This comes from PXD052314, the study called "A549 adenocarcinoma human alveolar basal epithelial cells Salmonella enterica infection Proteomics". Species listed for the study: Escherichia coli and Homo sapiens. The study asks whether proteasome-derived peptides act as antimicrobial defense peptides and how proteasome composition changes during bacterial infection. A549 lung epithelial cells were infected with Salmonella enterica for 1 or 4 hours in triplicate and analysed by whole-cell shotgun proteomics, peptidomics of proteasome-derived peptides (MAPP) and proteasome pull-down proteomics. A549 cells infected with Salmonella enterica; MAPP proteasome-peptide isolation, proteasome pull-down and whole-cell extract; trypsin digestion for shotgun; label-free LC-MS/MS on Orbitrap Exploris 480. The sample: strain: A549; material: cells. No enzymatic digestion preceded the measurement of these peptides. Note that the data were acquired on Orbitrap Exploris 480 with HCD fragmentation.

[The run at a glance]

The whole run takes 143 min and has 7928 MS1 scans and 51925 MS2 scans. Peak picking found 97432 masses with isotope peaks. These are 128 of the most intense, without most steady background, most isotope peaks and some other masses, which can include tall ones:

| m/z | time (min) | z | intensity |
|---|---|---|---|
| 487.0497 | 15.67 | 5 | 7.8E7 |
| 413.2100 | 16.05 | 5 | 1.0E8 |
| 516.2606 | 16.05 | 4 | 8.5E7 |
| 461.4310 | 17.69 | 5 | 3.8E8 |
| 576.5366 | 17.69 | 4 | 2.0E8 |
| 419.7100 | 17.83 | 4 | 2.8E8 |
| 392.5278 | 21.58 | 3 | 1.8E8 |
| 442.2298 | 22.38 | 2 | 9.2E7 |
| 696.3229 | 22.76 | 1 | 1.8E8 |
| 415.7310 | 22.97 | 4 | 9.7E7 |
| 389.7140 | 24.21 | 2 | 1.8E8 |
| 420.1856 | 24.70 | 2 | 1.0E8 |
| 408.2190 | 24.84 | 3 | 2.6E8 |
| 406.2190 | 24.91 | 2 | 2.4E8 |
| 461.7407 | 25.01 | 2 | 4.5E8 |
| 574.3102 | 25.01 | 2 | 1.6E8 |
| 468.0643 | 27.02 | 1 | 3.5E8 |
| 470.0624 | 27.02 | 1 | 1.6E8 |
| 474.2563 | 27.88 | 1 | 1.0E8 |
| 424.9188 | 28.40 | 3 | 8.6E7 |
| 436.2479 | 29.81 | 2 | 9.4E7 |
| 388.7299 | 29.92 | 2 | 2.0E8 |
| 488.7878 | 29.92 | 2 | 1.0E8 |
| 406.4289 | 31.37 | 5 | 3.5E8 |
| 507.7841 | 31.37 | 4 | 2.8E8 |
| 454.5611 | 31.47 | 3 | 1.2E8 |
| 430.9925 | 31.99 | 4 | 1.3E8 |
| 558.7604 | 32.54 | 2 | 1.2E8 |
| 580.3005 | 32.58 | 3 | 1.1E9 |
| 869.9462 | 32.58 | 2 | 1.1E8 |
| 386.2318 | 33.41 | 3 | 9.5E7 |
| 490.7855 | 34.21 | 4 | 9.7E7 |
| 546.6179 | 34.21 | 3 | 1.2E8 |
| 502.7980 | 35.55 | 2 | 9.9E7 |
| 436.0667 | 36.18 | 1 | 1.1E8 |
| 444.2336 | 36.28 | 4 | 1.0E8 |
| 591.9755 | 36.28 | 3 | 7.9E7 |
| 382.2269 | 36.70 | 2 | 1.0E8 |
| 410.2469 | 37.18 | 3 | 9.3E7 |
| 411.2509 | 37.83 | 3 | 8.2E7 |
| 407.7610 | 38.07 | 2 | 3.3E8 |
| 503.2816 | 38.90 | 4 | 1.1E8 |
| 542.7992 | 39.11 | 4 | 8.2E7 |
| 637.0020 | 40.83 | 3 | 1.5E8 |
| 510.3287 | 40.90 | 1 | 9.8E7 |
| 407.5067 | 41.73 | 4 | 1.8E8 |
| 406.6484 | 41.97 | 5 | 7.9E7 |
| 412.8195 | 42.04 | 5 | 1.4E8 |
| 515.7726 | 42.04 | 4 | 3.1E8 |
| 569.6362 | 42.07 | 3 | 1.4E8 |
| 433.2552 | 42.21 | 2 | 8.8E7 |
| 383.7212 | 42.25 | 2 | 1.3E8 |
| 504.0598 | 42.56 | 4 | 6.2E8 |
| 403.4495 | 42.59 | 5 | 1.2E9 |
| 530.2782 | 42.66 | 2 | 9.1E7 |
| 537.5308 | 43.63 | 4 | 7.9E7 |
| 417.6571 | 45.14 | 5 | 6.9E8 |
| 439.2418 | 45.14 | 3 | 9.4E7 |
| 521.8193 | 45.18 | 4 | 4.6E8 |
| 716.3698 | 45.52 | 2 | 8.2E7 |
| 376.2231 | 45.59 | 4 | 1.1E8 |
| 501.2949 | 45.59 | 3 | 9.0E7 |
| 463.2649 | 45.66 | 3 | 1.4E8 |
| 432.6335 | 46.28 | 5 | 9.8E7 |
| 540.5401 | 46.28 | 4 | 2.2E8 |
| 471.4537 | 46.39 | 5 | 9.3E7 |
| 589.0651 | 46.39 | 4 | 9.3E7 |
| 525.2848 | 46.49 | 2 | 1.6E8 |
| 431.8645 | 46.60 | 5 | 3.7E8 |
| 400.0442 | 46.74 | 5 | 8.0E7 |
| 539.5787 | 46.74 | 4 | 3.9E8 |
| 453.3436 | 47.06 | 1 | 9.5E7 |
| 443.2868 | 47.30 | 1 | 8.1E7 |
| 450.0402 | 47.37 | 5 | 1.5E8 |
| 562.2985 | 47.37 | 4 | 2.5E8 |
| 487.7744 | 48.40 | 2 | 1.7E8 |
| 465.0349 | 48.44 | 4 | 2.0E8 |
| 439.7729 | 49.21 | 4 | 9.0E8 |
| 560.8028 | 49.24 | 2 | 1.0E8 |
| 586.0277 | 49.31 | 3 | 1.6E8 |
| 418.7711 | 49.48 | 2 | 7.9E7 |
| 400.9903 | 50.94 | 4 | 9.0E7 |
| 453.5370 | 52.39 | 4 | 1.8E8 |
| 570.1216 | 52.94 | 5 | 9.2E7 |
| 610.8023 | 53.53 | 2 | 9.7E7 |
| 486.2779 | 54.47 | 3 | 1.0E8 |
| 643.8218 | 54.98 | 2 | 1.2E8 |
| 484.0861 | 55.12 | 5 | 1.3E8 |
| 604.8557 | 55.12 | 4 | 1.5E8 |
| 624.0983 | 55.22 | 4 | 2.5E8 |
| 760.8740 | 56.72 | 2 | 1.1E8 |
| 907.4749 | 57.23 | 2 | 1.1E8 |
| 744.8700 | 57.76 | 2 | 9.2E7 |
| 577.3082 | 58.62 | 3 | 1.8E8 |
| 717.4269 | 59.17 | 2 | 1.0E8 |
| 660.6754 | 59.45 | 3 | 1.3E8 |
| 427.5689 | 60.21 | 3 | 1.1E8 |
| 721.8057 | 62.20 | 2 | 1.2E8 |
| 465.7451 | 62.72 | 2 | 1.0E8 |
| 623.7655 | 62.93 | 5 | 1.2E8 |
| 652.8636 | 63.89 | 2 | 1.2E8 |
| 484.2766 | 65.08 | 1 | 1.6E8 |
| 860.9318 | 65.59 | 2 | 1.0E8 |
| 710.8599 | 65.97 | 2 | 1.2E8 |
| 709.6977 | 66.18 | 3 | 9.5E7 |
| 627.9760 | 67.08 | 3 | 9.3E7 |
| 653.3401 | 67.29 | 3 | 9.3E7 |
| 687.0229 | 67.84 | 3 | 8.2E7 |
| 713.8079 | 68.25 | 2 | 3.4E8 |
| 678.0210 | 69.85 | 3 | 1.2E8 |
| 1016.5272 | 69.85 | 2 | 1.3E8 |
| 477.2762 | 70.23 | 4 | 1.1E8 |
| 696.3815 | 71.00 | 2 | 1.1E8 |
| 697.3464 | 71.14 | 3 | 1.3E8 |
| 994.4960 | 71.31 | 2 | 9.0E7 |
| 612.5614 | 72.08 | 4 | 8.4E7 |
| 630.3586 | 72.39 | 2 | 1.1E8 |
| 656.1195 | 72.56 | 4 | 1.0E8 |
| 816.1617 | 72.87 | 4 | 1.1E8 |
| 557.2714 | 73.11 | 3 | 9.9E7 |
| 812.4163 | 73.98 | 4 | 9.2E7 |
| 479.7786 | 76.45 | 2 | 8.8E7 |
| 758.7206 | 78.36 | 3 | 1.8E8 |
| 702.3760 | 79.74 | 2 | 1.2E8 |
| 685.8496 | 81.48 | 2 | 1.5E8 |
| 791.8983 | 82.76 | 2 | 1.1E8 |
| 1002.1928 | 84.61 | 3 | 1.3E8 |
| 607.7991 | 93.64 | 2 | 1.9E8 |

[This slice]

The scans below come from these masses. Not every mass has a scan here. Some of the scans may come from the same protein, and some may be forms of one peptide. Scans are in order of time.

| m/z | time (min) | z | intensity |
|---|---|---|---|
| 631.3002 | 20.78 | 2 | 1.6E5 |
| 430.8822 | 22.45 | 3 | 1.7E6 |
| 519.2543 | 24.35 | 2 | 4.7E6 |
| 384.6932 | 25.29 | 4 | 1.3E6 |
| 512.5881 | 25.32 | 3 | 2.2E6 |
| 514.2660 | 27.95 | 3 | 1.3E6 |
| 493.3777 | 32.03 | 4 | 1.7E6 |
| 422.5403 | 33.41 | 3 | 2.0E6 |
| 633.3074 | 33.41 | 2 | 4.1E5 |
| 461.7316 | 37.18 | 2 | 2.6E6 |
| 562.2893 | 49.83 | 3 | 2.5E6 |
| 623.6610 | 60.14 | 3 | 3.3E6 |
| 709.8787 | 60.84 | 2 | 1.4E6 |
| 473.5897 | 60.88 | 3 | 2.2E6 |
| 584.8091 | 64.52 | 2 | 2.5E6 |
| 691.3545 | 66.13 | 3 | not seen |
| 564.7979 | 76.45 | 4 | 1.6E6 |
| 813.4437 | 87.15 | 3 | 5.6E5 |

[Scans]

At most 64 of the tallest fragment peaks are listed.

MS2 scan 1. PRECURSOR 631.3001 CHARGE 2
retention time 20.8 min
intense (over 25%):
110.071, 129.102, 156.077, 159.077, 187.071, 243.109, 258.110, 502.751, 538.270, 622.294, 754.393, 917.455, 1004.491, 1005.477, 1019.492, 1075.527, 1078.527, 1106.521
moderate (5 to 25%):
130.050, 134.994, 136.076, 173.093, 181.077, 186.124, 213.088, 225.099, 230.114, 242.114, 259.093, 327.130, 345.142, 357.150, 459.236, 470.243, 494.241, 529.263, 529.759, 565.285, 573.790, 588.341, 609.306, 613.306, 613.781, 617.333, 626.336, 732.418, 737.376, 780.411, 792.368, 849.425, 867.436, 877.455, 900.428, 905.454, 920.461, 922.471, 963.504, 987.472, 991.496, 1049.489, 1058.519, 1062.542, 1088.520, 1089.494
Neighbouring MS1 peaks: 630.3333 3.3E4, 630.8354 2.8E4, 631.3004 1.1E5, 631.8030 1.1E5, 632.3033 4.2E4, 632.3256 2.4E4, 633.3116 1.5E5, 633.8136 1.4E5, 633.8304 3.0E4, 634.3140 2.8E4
Top hit: DAASYQRLNSH [firm]
Peaks accounted for:
110.071	imm. H
136.076	imm. Y
156.077	y_1
159.077	a_2
187.071	b_2
225.099	y_2-H2O
230.114	a_3
243.109	y_2
258.110	b_3
327.130	b_4-H2O
345.142	b_4
357.150	y_3
459.236	y_7^2+
470.243	y_4
494.241	y_8-NH3^2+
502.751	y_8^2+
529.263	y_9-H2O^2+
529.759	y_9-NH3^2+
538.270	y_9^2+
573.790	y_10^2+
609.306	y_5-NH3
622.294	parent-H2O^2+
626.336	y_5
737.376	y_6-NH3
754.393	y_6
792.368	b_7
877.455	a_8
900.428	y_7-NH3
905.454	b_8
917.455	y_7
987.472	y_8-NH3
991.496	a_9
1004.491	y_8
1019.492	b_9
1058.519	y_9-NH3
1075.527	y_9
1078.527	a_10
1088.520	b_10-H2O
1089.494	b_10-NH3
1106.521	b_10

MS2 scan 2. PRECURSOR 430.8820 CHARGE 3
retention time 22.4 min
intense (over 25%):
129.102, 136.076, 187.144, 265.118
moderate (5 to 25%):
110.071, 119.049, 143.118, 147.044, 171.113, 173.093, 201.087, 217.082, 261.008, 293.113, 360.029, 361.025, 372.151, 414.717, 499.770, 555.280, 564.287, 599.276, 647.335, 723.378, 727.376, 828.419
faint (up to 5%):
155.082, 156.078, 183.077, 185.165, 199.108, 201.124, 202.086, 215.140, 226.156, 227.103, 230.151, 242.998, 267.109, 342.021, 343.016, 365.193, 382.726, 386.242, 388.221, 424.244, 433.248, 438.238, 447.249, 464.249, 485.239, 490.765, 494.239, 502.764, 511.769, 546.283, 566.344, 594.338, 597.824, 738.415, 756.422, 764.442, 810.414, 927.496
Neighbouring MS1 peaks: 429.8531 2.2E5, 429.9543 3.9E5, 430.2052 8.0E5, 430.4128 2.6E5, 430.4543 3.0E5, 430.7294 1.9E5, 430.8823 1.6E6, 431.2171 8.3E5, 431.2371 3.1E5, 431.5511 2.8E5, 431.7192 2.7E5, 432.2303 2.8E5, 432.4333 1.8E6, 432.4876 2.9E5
Top hit: YEAVTKNIHES [firm]
Peaks accounted for:
110.071	imm. H
136.076	imm. Y
143.118	int. AV-CO
171.113	int. AV
173.093	int. EA-CO
183.077	int. EA-H2O
201.087	int. EA
201.124	int. VT
217.082	y_2-H2O
230.151	int. TK
265.118	a_2
267.109	int. HE
293.113	b_2
365.193	int. NIH
372.151	y_3
414.717	y_7^2+
464.249	y_8^2+
485.239	y_4
490.765	y_9-H2O^2+
494.239	int. NIHE
499.770	y_9^2+
555.280	y_10-H2O^2+
564.287	y_10^2+
599.276	y_5
727.376	y_6
810.414	y_7-H2O
828.419	y_7
927.496	y_8

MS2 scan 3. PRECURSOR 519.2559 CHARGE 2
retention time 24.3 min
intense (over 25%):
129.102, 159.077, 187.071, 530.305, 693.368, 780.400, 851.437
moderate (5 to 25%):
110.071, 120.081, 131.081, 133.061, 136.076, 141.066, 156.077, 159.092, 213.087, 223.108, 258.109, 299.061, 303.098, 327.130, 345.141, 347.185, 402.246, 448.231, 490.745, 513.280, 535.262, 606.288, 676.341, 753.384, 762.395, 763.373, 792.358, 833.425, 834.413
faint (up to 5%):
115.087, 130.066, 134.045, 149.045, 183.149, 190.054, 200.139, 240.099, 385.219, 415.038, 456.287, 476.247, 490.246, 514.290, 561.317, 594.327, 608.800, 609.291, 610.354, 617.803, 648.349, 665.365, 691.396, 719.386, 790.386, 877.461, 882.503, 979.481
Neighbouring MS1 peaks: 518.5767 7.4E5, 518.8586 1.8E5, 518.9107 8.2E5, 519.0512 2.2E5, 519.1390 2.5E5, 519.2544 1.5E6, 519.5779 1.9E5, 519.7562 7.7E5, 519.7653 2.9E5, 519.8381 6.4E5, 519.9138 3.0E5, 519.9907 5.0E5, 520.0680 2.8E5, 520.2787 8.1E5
Compared with scan 1, the neutral mass is about 224.09 Da lighter. The peaks in common include that scan's b_2, b_3, b_4 and b_7. Shifted by that mass, divided by the ion's charge: that scan's y_3 to 133.061 (y_1 here), y_5 to 402.246 (y_3 here), y_6 to 530.305 (y_4 here), y_7 to 693.368 (y_5 here), y_7^2+ to 347.185 (y_5^2+ here).
Top hit: DAASYQRLN [firm]
Peaks accounted for:
133.061	y_1
136.076	imm. Y
159.077	a_2
187.071	b_2
240.099	b_3-H2O
258.109	b_3
327.130	b_4-H2O
345.141	b_4
347.185	y_5^2+
385.219	y_3-NH3
402.246	y_3
448.231	int. YQR
513.280	y_4-NH3
530.305	y_4
535.262	int. SYQR
561.317	int. YQRL
676.341	y_5-NH3
693.368	y_5
762.395	y_6-H2O
763.373	y_6-NH3
780.400	y_6
792.358	b_7
833.425	y_7-H2O
834.413	y_7-NH3
851.437	y_7

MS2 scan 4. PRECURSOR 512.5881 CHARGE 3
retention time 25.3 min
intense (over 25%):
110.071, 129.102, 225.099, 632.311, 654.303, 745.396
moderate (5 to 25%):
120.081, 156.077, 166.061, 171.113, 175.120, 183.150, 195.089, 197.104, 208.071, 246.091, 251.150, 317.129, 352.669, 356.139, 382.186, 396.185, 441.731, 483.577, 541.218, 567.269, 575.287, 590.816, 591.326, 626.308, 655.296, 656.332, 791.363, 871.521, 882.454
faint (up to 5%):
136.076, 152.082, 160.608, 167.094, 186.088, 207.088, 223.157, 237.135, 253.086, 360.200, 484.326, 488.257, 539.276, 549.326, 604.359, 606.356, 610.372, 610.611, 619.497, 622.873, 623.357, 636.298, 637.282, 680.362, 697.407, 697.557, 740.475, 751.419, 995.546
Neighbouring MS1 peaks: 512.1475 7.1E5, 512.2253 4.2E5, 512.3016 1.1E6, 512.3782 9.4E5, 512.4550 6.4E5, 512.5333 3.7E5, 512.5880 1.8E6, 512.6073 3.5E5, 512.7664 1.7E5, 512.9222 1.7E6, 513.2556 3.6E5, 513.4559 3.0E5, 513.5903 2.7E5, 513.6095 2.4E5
Top hit: SHMNALHLGSQANR [firm]
Peaks accounted for:
110.071	imm. H
171.113	int. LG
175.120	y_1
186.088	int. NA
197.104	a_2
207.088	b_2-H2O
223.157	int. LH-CO
225.099	b_2
246.091	int. MN
251.150	int. LH
317.129	int. MNA
356.139	b_3
360.200	y_3
396.185	b_7^2+
441.731	y_8^2+
483.577	y_13^3+
488.257	y_4
541.218	b_5
575.287	y_5
590.816	y_11^2+
626.308	a_6
632.311	y_6
636.298	b_6-H2O
637.282	b_6-NH3
654.303	b_6
656.332	y_12^2+
745.396	y_7
791.363	b_7
882.454	y_8
995.546	y_9

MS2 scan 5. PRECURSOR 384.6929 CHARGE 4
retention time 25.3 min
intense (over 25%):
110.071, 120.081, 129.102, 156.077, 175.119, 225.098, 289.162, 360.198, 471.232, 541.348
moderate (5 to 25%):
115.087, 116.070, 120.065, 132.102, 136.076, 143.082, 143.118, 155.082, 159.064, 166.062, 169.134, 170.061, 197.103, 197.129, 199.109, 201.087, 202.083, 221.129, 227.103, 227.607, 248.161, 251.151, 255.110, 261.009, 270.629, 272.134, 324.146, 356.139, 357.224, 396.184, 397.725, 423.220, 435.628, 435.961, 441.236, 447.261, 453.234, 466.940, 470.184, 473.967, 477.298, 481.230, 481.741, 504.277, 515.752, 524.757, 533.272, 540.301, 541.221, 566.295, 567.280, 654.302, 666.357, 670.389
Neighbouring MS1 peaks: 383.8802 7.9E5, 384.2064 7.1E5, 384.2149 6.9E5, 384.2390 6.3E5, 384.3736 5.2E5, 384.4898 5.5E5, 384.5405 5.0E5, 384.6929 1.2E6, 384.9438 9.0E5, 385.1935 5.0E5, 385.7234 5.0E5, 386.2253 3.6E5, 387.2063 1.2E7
The same neutral mass as scan 4, in a different charge state and at about the same time. Recurring here: scan 4's b_2, b_3, b_5, b_6, b_7^2+, y_1 and y_3.
Top hit: SHMNALHLGSQANR [firm]
Peaks accounted for:
110.071	imm. H
175.119	y_1
197.103	a_2
225.098	b_2
272.134	y_2-NH3
289.162	y_2
356.139	b_3
360.198	y_3
396.184	b_7^2+
470.184	b_4
471.232	y_4-NH3
515.752	b_10-H2O^2+
524.757	b_10^2+
541.221	b_5
654.302	b_6

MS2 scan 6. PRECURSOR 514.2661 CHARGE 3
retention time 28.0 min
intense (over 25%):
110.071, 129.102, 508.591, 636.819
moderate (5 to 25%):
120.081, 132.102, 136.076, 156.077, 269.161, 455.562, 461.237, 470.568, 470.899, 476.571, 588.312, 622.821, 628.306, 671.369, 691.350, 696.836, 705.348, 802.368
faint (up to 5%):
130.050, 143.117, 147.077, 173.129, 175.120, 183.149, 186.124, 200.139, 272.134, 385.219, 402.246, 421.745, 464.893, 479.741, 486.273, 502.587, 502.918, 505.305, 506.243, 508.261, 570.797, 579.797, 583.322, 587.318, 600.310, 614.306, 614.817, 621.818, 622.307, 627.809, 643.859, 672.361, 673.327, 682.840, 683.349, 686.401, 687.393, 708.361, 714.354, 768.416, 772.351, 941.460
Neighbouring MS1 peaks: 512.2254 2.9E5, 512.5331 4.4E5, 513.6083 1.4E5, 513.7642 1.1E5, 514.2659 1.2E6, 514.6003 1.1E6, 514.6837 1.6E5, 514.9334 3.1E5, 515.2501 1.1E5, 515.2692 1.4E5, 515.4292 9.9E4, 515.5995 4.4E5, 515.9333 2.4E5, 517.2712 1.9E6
Top hit: RDLQSSDRLSNHI [firm]
Peaks accounted for:
110.071	imm. H
132.102	y_1
269.161	y_2
272.134	b_2
385.219	b_3
479.741	b_8^2+
506.243	y_9-NH3^2+
508.261	parent-H2O^3+
508.591	parent-NH3^3+
570.797	b_10-H2O^2+
579.797	b_10^2+
583.322	y_5
600.310	b_5
627.809	b_11-H2O^2+
628.306	b_11-NH3^2+
636.819	b_11^2+
696.836	b_12-NH3^2+
705.348	b_12^2+
802.368	b_7

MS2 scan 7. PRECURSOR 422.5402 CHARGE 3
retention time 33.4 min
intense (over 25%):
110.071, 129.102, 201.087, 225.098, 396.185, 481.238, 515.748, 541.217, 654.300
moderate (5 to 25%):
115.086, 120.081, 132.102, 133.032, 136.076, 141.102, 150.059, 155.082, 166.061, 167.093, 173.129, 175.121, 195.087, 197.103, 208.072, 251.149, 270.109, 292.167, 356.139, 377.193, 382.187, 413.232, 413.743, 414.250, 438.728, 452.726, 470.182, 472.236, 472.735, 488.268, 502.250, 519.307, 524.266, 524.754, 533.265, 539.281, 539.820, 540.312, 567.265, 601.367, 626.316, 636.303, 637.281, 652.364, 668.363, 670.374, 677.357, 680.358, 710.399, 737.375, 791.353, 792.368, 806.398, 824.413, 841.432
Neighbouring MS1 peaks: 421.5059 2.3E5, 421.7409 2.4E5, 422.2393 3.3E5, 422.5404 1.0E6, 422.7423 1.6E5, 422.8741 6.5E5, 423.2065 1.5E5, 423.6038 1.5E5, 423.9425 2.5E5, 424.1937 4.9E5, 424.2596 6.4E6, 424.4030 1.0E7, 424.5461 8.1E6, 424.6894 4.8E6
Compared with scan 4, this peptide measures about 270.14 Da lighter. Recurring here: scan 4's b_2, b_3, b_5, b_6 and b_7^2+.
Top hit: SHMNALHLGSQA [firm]
Peaks accounted for:
110.071	imm. H
197.103	a_2
201.087	y_2-NH3
225.098	b_2
251.149	int. LH
356.139	b_3
396.185	b_7^2+
452.726	b_8^2+
470.182	b_4
472.236	b_9-H2O^2+
472.735	b_9-H2O^2+ 13C
481.238	b_9^2+
515.748	b_10-H2O^2+
524.754	b_10^2+
541.217	b_5
637.281	b_6-NH3
654.300	b_6

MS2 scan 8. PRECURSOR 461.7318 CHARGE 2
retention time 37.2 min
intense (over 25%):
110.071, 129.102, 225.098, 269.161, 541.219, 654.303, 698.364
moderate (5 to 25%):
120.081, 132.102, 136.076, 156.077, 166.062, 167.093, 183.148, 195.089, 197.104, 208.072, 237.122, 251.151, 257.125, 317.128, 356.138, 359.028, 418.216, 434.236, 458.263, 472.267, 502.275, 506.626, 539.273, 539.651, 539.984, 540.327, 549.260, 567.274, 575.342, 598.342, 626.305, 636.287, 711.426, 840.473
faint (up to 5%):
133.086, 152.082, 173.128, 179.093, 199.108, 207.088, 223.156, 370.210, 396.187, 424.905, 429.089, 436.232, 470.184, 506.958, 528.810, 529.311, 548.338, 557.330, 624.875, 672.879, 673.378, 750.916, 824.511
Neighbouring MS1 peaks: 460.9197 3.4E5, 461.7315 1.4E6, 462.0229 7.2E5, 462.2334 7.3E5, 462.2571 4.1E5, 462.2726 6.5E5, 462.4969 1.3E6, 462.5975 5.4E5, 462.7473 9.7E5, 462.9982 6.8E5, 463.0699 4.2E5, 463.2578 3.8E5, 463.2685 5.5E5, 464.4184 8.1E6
Relative to scan 7, the neutral mass is about 343.15 Da lighter. Recurring here: that scan's b_2, b_3, b_4, b_5, b_6 and b_7^2+.
Top hit: SHMNALHL [firm]
Peaks accounted for:
110.071	imm. H
132.102	y_1
197.104	a_2
207.088	b_2-H2O
225.098	b_2
251.151	y_2-H2O
269.161	y_2
317.128	int. MNA
356.138	b_3
396.187	b_7^2+
418.216	y_7^2+
436.232	int. NALH
470.184	b_4
541.219	b_5
626.305	a_6
636.287	b_6-H2O
654.303	b_6
698.364	y_6
Further peaks fit a co-eluting peptide: KTLDVDATYEIAKRSH, charge 4, m/z 462.50; its peaks: y_1 156.077, b_4 458.263, b_5 557.330, y_5 598.342, y_6 711.426, y_7 840.473

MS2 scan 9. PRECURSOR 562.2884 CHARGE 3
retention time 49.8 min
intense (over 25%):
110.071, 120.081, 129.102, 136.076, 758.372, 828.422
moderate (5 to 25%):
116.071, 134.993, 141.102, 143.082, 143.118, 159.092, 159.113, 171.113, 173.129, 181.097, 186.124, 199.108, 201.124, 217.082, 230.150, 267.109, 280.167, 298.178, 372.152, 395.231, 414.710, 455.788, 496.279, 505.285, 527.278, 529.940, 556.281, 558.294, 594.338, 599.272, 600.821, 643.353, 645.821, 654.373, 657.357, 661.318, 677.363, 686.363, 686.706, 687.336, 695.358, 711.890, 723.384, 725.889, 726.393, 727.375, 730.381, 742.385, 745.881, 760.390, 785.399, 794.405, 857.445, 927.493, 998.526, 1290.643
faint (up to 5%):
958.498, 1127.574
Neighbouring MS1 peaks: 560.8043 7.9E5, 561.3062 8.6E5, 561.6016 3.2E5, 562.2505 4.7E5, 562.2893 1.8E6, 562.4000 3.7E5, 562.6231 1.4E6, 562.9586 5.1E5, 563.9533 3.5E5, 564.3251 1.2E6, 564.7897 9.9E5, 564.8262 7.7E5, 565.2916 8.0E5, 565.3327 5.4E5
Compared with scan 2, the neutral mass is about 394.22 Da heavier. The peaks in common include that scan's y_3, y_5, y_6, y_7, y_7^2+ and y_8. Moved by the same mass: that scan's b_2 to 687.336 (b_6 here).
Top hit: PPTVYEAVTKNIHES [firm]
Peaks accounted for:
110.071	imm. H
136.076	imm. Y
143.118	int. AV-CO
171.113	int. AV
173.129	int. TV-CO
181.097	int. PT-H2O
199.108	int. PT
201.124	int. TV
217.082	y_2-H2O
230.150	int. TK
267.109	int. HE
280.167	int. PTV-H2O
298.178	int. PTV
372.152	y_3
395.231	b_4
414.710	y_7^2+
529.940	y_14^3+
556.281	parent-H2O^3+
558.294	b_5
599.272	y_5
600.821	b_11^2+
645.821	y_11^2+
657.357	b_12^2+
661.318	int. PTVYEA
687.336	b_6
695.358	y_12^2+
725.889	b_13^2+
726.393	b_13^2+ 13C
727.375	y_6
730.381	a_7
745.881	y_13^2+
758.372	b_7
785.399	y_14-H2O^2+
794.405	y_14^2+
828.422	y_7
857.445	b_8
927.493	y_8
958.498	b_9
998.526	y_9
1127.574	y_10
1290.643	y_11

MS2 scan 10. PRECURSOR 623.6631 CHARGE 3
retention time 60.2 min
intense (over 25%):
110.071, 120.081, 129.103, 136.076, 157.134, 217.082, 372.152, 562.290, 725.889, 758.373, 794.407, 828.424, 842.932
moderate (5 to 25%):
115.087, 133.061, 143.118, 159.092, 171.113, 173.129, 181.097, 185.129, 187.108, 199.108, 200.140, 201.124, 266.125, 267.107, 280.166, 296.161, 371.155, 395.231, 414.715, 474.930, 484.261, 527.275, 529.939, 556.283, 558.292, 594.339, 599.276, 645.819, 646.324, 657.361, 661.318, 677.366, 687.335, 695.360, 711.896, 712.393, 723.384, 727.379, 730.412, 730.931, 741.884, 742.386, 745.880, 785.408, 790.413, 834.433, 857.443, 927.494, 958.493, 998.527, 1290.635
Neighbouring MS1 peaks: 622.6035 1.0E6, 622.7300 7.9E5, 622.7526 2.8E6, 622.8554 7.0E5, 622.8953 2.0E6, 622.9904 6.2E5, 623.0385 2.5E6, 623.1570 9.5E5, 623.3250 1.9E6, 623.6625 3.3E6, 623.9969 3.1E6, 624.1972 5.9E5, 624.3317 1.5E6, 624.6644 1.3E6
Compared with scan 9, the neutral mass is about 184.12 Da heavier. Recurring here: scan 9's y_8, y_9, y_11, y_11^2+, y_12^2+, y_13^2+, y_14^2+ and y_14^3+.
Top hit: ALPPTVYEAVTKNIHES [firm]
Peaks accounted for:
110.071	imm. H
136.076	imm. Y
143.118	int. AV-CO
157.134	a_2
171.113	int. AV
173.129	int. TV-CO
181.097	int. PT-H2O
185.129	b_2
199.108	int. PT
201.124	int. TV
217.082	y_2-H2O
267.107	int. HE
296.161	int. PPT
372.152	y_3
395.231	int. PPTV
414.715	y_7^2+
529.939	y_14^3+
558.292	int. PPTVY
562.290	y_15^3+
599.276	y_5
645.819	y_11^2+
646.324	y_11^2+ 13C
661.318	int. PTVYEA
687.335	int. PPTVYE
695.360	y_12^2+
727.379	y_6
745.880	y_13^2+
785.408	y_14-H2O^2+
794.407	y_14^2+
828.424	y_7
842.932	y_15^2+
927.494	y_8
998.527	y_9
1290.635	y_11

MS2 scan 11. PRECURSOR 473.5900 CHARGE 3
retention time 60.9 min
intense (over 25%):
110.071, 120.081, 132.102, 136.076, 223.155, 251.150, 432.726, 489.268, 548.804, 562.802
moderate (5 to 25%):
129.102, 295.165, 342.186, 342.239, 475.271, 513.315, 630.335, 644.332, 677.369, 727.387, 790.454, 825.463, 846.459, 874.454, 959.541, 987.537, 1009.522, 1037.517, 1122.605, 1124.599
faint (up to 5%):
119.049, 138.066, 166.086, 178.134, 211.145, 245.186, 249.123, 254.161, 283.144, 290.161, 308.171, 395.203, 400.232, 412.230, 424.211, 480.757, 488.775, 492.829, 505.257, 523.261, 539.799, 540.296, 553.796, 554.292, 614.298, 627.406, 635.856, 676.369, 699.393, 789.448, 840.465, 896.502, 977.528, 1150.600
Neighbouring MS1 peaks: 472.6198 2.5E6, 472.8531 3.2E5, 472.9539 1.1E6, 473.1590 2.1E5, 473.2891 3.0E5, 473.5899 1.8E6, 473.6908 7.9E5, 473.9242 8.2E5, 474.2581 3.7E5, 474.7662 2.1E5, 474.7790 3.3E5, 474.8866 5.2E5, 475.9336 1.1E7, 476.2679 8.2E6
Top hit: HLGSQANRLFYL [firm]
Peaks accounted for:
110.071	imm. H
120.081	imm. F
132.102	y_1
136.076	imm. Y
223.155	a_2
251.150	b_2
290.161	b_3-H2O
295.165	y_2
308.171	b_3
342.186	int. ANR
395.203	b_4
424.211	b_8-NH3^2+
432.726	b_8^2+
480.757	b_9-NH3^2+
489.268	b_9^2+
505.257	b_5-H2O
523.261	b_5
553.796	b_10-H2O^2+
554.292	b_10-NH3^2+
562.802	b_10^2+
644.332	b_11^2+
825.463	y_6
896.502	y_7
977.528	b_9
1124.599	b_10
1150.600	y_10-H2O

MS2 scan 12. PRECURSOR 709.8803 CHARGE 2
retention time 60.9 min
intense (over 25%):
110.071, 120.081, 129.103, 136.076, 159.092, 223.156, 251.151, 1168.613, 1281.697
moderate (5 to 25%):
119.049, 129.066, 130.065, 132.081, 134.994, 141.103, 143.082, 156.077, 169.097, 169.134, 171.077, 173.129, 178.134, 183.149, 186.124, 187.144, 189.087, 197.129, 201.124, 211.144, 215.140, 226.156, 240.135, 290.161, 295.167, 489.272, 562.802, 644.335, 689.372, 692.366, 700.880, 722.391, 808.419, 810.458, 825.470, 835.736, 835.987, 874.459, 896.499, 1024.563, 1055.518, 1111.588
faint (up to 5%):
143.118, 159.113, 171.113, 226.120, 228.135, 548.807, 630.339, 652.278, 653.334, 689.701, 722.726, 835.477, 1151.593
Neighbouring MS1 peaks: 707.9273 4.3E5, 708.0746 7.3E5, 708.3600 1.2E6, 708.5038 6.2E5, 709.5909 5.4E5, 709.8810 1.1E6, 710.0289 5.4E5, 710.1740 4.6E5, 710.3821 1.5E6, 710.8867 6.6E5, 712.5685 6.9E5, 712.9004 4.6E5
Same neutral mass as scan 11, at another charge and at about the same time. The peaks in common include scan 11's b_2, b_9^2+, b_10^2+, b_11^2+, y_2, y_6 and y_7.
Top hit: HLGSQANRLFYL [firm]
Peaks accounted for:
110.071	imm. H
120.081	imm. F
136.076	imm. Y
143.118	int. LG-CO
171.113	int. LG
223.156	a_2
251.151	b_2
290.161	b_3-H2O
295.167	y_2
489.272	b_9^2+
562.802	b_10^2+
644.335	b_11^2+
700.880	parent-H2O^2+
825.470	y_6
896.499	y_7
1024.563	y_8
1111.588	y_9
1151.593	y_10-NH3
1168.613	y_10
1281.697	y_11

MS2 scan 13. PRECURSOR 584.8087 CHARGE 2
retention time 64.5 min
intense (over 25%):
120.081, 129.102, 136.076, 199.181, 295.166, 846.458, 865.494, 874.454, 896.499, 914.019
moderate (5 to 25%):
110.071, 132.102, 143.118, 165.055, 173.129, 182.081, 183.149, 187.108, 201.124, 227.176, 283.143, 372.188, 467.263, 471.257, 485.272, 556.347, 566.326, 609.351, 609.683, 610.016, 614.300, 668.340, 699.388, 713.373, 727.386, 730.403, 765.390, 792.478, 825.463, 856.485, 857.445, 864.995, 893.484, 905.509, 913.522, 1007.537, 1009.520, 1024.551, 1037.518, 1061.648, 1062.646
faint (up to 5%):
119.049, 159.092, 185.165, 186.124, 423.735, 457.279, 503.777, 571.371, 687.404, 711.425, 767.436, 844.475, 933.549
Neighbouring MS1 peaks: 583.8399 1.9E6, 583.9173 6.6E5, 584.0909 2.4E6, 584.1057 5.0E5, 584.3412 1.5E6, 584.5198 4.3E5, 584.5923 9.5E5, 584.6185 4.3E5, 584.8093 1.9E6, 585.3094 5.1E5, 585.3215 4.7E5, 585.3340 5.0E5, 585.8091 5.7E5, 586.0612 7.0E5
Against scan 12, this peptide measures about 250.14 Da lighter. Shared peaks include scan 12's y_2, y_6, y_7 and y_8.
Top hit: GSQANRLFYL [firm]
Peaks accounted for:
120.081	imm. F
132.102	y_1
136.076	imm. Y
295.166	y_2
614.300	b_6
699.388	a_7
711.425	y_5
727.386	b_7
825.463	y_6
846.458	a_8
874.454	b_8
896.499	y_7
1007.537	y_8-NH3
1009.520	a_9
1024.551	y_8
1037.518	b_9

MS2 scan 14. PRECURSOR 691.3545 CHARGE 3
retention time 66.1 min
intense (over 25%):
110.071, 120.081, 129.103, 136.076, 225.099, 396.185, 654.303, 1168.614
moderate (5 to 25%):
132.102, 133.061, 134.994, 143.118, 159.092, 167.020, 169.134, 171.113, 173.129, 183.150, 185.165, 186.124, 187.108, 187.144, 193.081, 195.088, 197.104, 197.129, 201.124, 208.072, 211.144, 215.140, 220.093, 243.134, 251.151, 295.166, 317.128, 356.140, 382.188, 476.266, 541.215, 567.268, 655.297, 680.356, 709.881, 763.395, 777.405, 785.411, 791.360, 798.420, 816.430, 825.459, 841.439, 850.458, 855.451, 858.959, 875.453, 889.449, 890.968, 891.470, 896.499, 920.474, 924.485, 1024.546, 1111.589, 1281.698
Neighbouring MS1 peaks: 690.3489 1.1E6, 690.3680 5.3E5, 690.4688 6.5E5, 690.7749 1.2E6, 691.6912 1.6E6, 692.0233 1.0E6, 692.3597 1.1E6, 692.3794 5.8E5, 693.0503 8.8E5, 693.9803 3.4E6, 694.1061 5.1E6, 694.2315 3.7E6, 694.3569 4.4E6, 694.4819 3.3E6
Compared with scan 5, the neutral mass is about 536.30 Da heavier. Recurring here: that scan's b_2, b_3, b_5, b_6 and b_7^2+. Shifted by that mass: that scan's y_2 to 825.459 (y_6 here), y_3 to 896.499 (y_7 here).
Top hit: SHMNALHLGSQANRLFYL [firm]
Peaks accounted for:
110.071	imm. H
120.081	imm. F
132.102	y_1
136.076	imm. Y
143.118	int. LG-CO
171.113	int. LG
197.104	a_2
225.099	b_2
251.151	int. LH
295.166	y_2
317.128	int. MNA
356.140	b_3
396.185	b_7^2+
541.215	b_5
654.303	b_6
709.881	y_12^2+
791.360	b_7
825.459	y_6
850.458	y_15-NH3^2+
858.959	y_15^2+
889.449	b_16^2+
896.499	y_7
924.485	y_16^2+
1024.546	y_8
1111.589	y_9
1168.614	y_10
1281.698	y_11

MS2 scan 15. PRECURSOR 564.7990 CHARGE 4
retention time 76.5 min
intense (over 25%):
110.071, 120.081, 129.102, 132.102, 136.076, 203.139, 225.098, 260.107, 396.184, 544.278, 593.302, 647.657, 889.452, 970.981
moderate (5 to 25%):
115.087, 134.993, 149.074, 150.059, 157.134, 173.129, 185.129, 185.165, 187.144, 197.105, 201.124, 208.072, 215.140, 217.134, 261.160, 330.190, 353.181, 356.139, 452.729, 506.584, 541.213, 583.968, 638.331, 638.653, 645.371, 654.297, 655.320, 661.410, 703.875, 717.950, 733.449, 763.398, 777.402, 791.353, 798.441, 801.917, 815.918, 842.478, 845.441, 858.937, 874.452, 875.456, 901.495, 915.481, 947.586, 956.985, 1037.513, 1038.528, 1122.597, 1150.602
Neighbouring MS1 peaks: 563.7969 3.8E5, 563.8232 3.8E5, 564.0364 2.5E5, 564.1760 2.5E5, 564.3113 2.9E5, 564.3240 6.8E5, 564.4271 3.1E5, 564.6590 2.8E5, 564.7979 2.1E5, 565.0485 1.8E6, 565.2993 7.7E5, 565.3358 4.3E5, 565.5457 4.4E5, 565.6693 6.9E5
Compared with scan 14, the neutral mass is about 184.13 Da heavier. Shared peaks include scan 14's b_2, b_3, b_5, b_6, b_7, b_7^2+, b_16^2+ and y_1.
Top hit: SHMNALHLGSQANRLFYLAL [firm]
Peaks accounted for:
110.071	imm. H
120.081	imm. F
132.102	y_1
136.076	imm. Y
185.129	y_2-H2O
197.105	a_2
203.139	y_2
225.098	b_2
261.160	int. LF
356.139	b_3
396.184	b_7^2+
452.729	b_8^2+
506.584	b_14^3+
541.213	b_5
544.278	b_15^3+
593.302	b_16^3+
647.657	b_17^3+
654.297	b_6
791.353	b_7
815.918	b_15^2+
889.452	b_16^2+
970.981	b_17^2+

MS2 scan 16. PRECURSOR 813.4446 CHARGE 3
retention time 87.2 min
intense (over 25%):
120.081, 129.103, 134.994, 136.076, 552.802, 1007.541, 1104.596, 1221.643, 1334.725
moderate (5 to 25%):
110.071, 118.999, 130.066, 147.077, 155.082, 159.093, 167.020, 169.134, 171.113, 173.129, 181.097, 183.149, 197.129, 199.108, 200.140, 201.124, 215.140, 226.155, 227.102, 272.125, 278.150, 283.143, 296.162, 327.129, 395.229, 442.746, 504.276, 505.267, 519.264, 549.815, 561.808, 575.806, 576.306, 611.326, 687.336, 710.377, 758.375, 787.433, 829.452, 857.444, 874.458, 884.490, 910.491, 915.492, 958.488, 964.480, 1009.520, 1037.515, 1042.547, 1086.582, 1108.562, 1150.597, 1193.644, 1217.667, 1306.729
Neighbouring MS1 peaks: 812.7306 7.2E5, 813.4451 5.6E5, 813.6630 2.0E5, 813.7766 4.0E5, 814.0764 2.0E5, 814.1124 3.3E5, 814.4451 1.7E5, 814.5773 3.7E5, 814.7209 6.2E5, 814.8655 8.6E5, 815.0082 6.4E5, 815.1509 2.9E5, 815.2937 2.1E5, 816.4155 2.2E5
Top hit: GSQANRLFYLALPPTVYEAVTK [good]
Peaks accounted for:
120.081	imm. F
129.103	y_1-H2O
136.076	imm. Y
171.113	int. AV
181.097	int. PT-H2O
199.108	int. PT
201.124	y_4-NH3^2+
278.150	int. PPT-H2O
296.162	int. PPT
327.129	b_4-NH3
395.229	int. PPTV
504.276	y_9^2+
519.264	b_9^2+
552.802	y_10^2+
575.806	b_10^2+
576.306	b_10^2+ 13C
611.326	b_11^2+
687.336	int. PPTVYE
710.377	y_6
874.458	b_8
910.491	y_8
1007.541	y_9
1009.520	a_9
1037.515	b_9
1086.582	y_10-H2O
1104.596	y_10
1150.597	b_10
1193.644	a_11
1221.643	b_11
1306.729	a_12
1334.725	b_12

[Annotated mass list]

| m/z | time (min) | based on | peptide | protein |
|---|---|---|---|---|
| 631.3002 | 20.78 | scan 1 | DAASYQRLNSH | G6PD |
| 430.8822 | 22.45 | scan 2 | YEAVTKNIHES | G6PD |
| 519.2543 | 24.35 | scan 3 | DAASYQRLN | G6PD |
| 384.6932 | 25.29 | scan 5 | SHMNALHLGSQANR | G6PD |
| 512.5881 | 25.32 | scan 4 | SHMNALHLGSQANR | G6PD |
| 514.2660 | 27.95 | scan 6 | RDLQSSDRLSNHI | G6PD |
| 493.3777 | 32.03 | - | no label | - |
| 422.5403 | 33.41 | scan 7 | SHMNALHLGSQA | G6PD |
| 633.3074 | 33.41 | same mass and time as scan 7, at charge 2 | SHMNALHLGSQA | G6PD |
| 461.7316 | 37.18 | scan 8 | SHMNALHL | G6PD |
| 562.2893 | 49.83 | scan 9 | PPTVYEAVTKNIHES | G6PD |
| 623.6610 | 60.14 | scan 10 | ALPPTVYEAVTKNIHES | G6PD |
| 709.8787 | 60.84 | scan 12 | HLGSQANRLFYL | G6PD |
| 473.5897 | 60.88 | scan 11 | HLGSQANRLFYL | G6PD |
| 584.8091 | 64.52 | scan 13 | GSQANRLFYL | G6PD |
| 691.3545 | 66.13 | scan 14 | SHMNALHLGSQANRLFYL | G6PD |
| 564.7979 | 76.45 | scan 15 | SHMNALHLGSQANRLFYLAL | G6PD |
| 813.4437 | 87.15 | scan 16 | GSQANRLFYLALPPTVYEAVTK | G6PD |

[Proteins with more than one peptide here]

- Scans 1, 2, 3, 4, 5, 6, 7, 8, 9, 10, 11, 12, 13, 14, 15 and 16: 14 peptides of Glucose-6-phosphate 1-dehydrogenase (G6PD, P11413). These scans cover residues 114-157 and 175-187 of its 515 residues.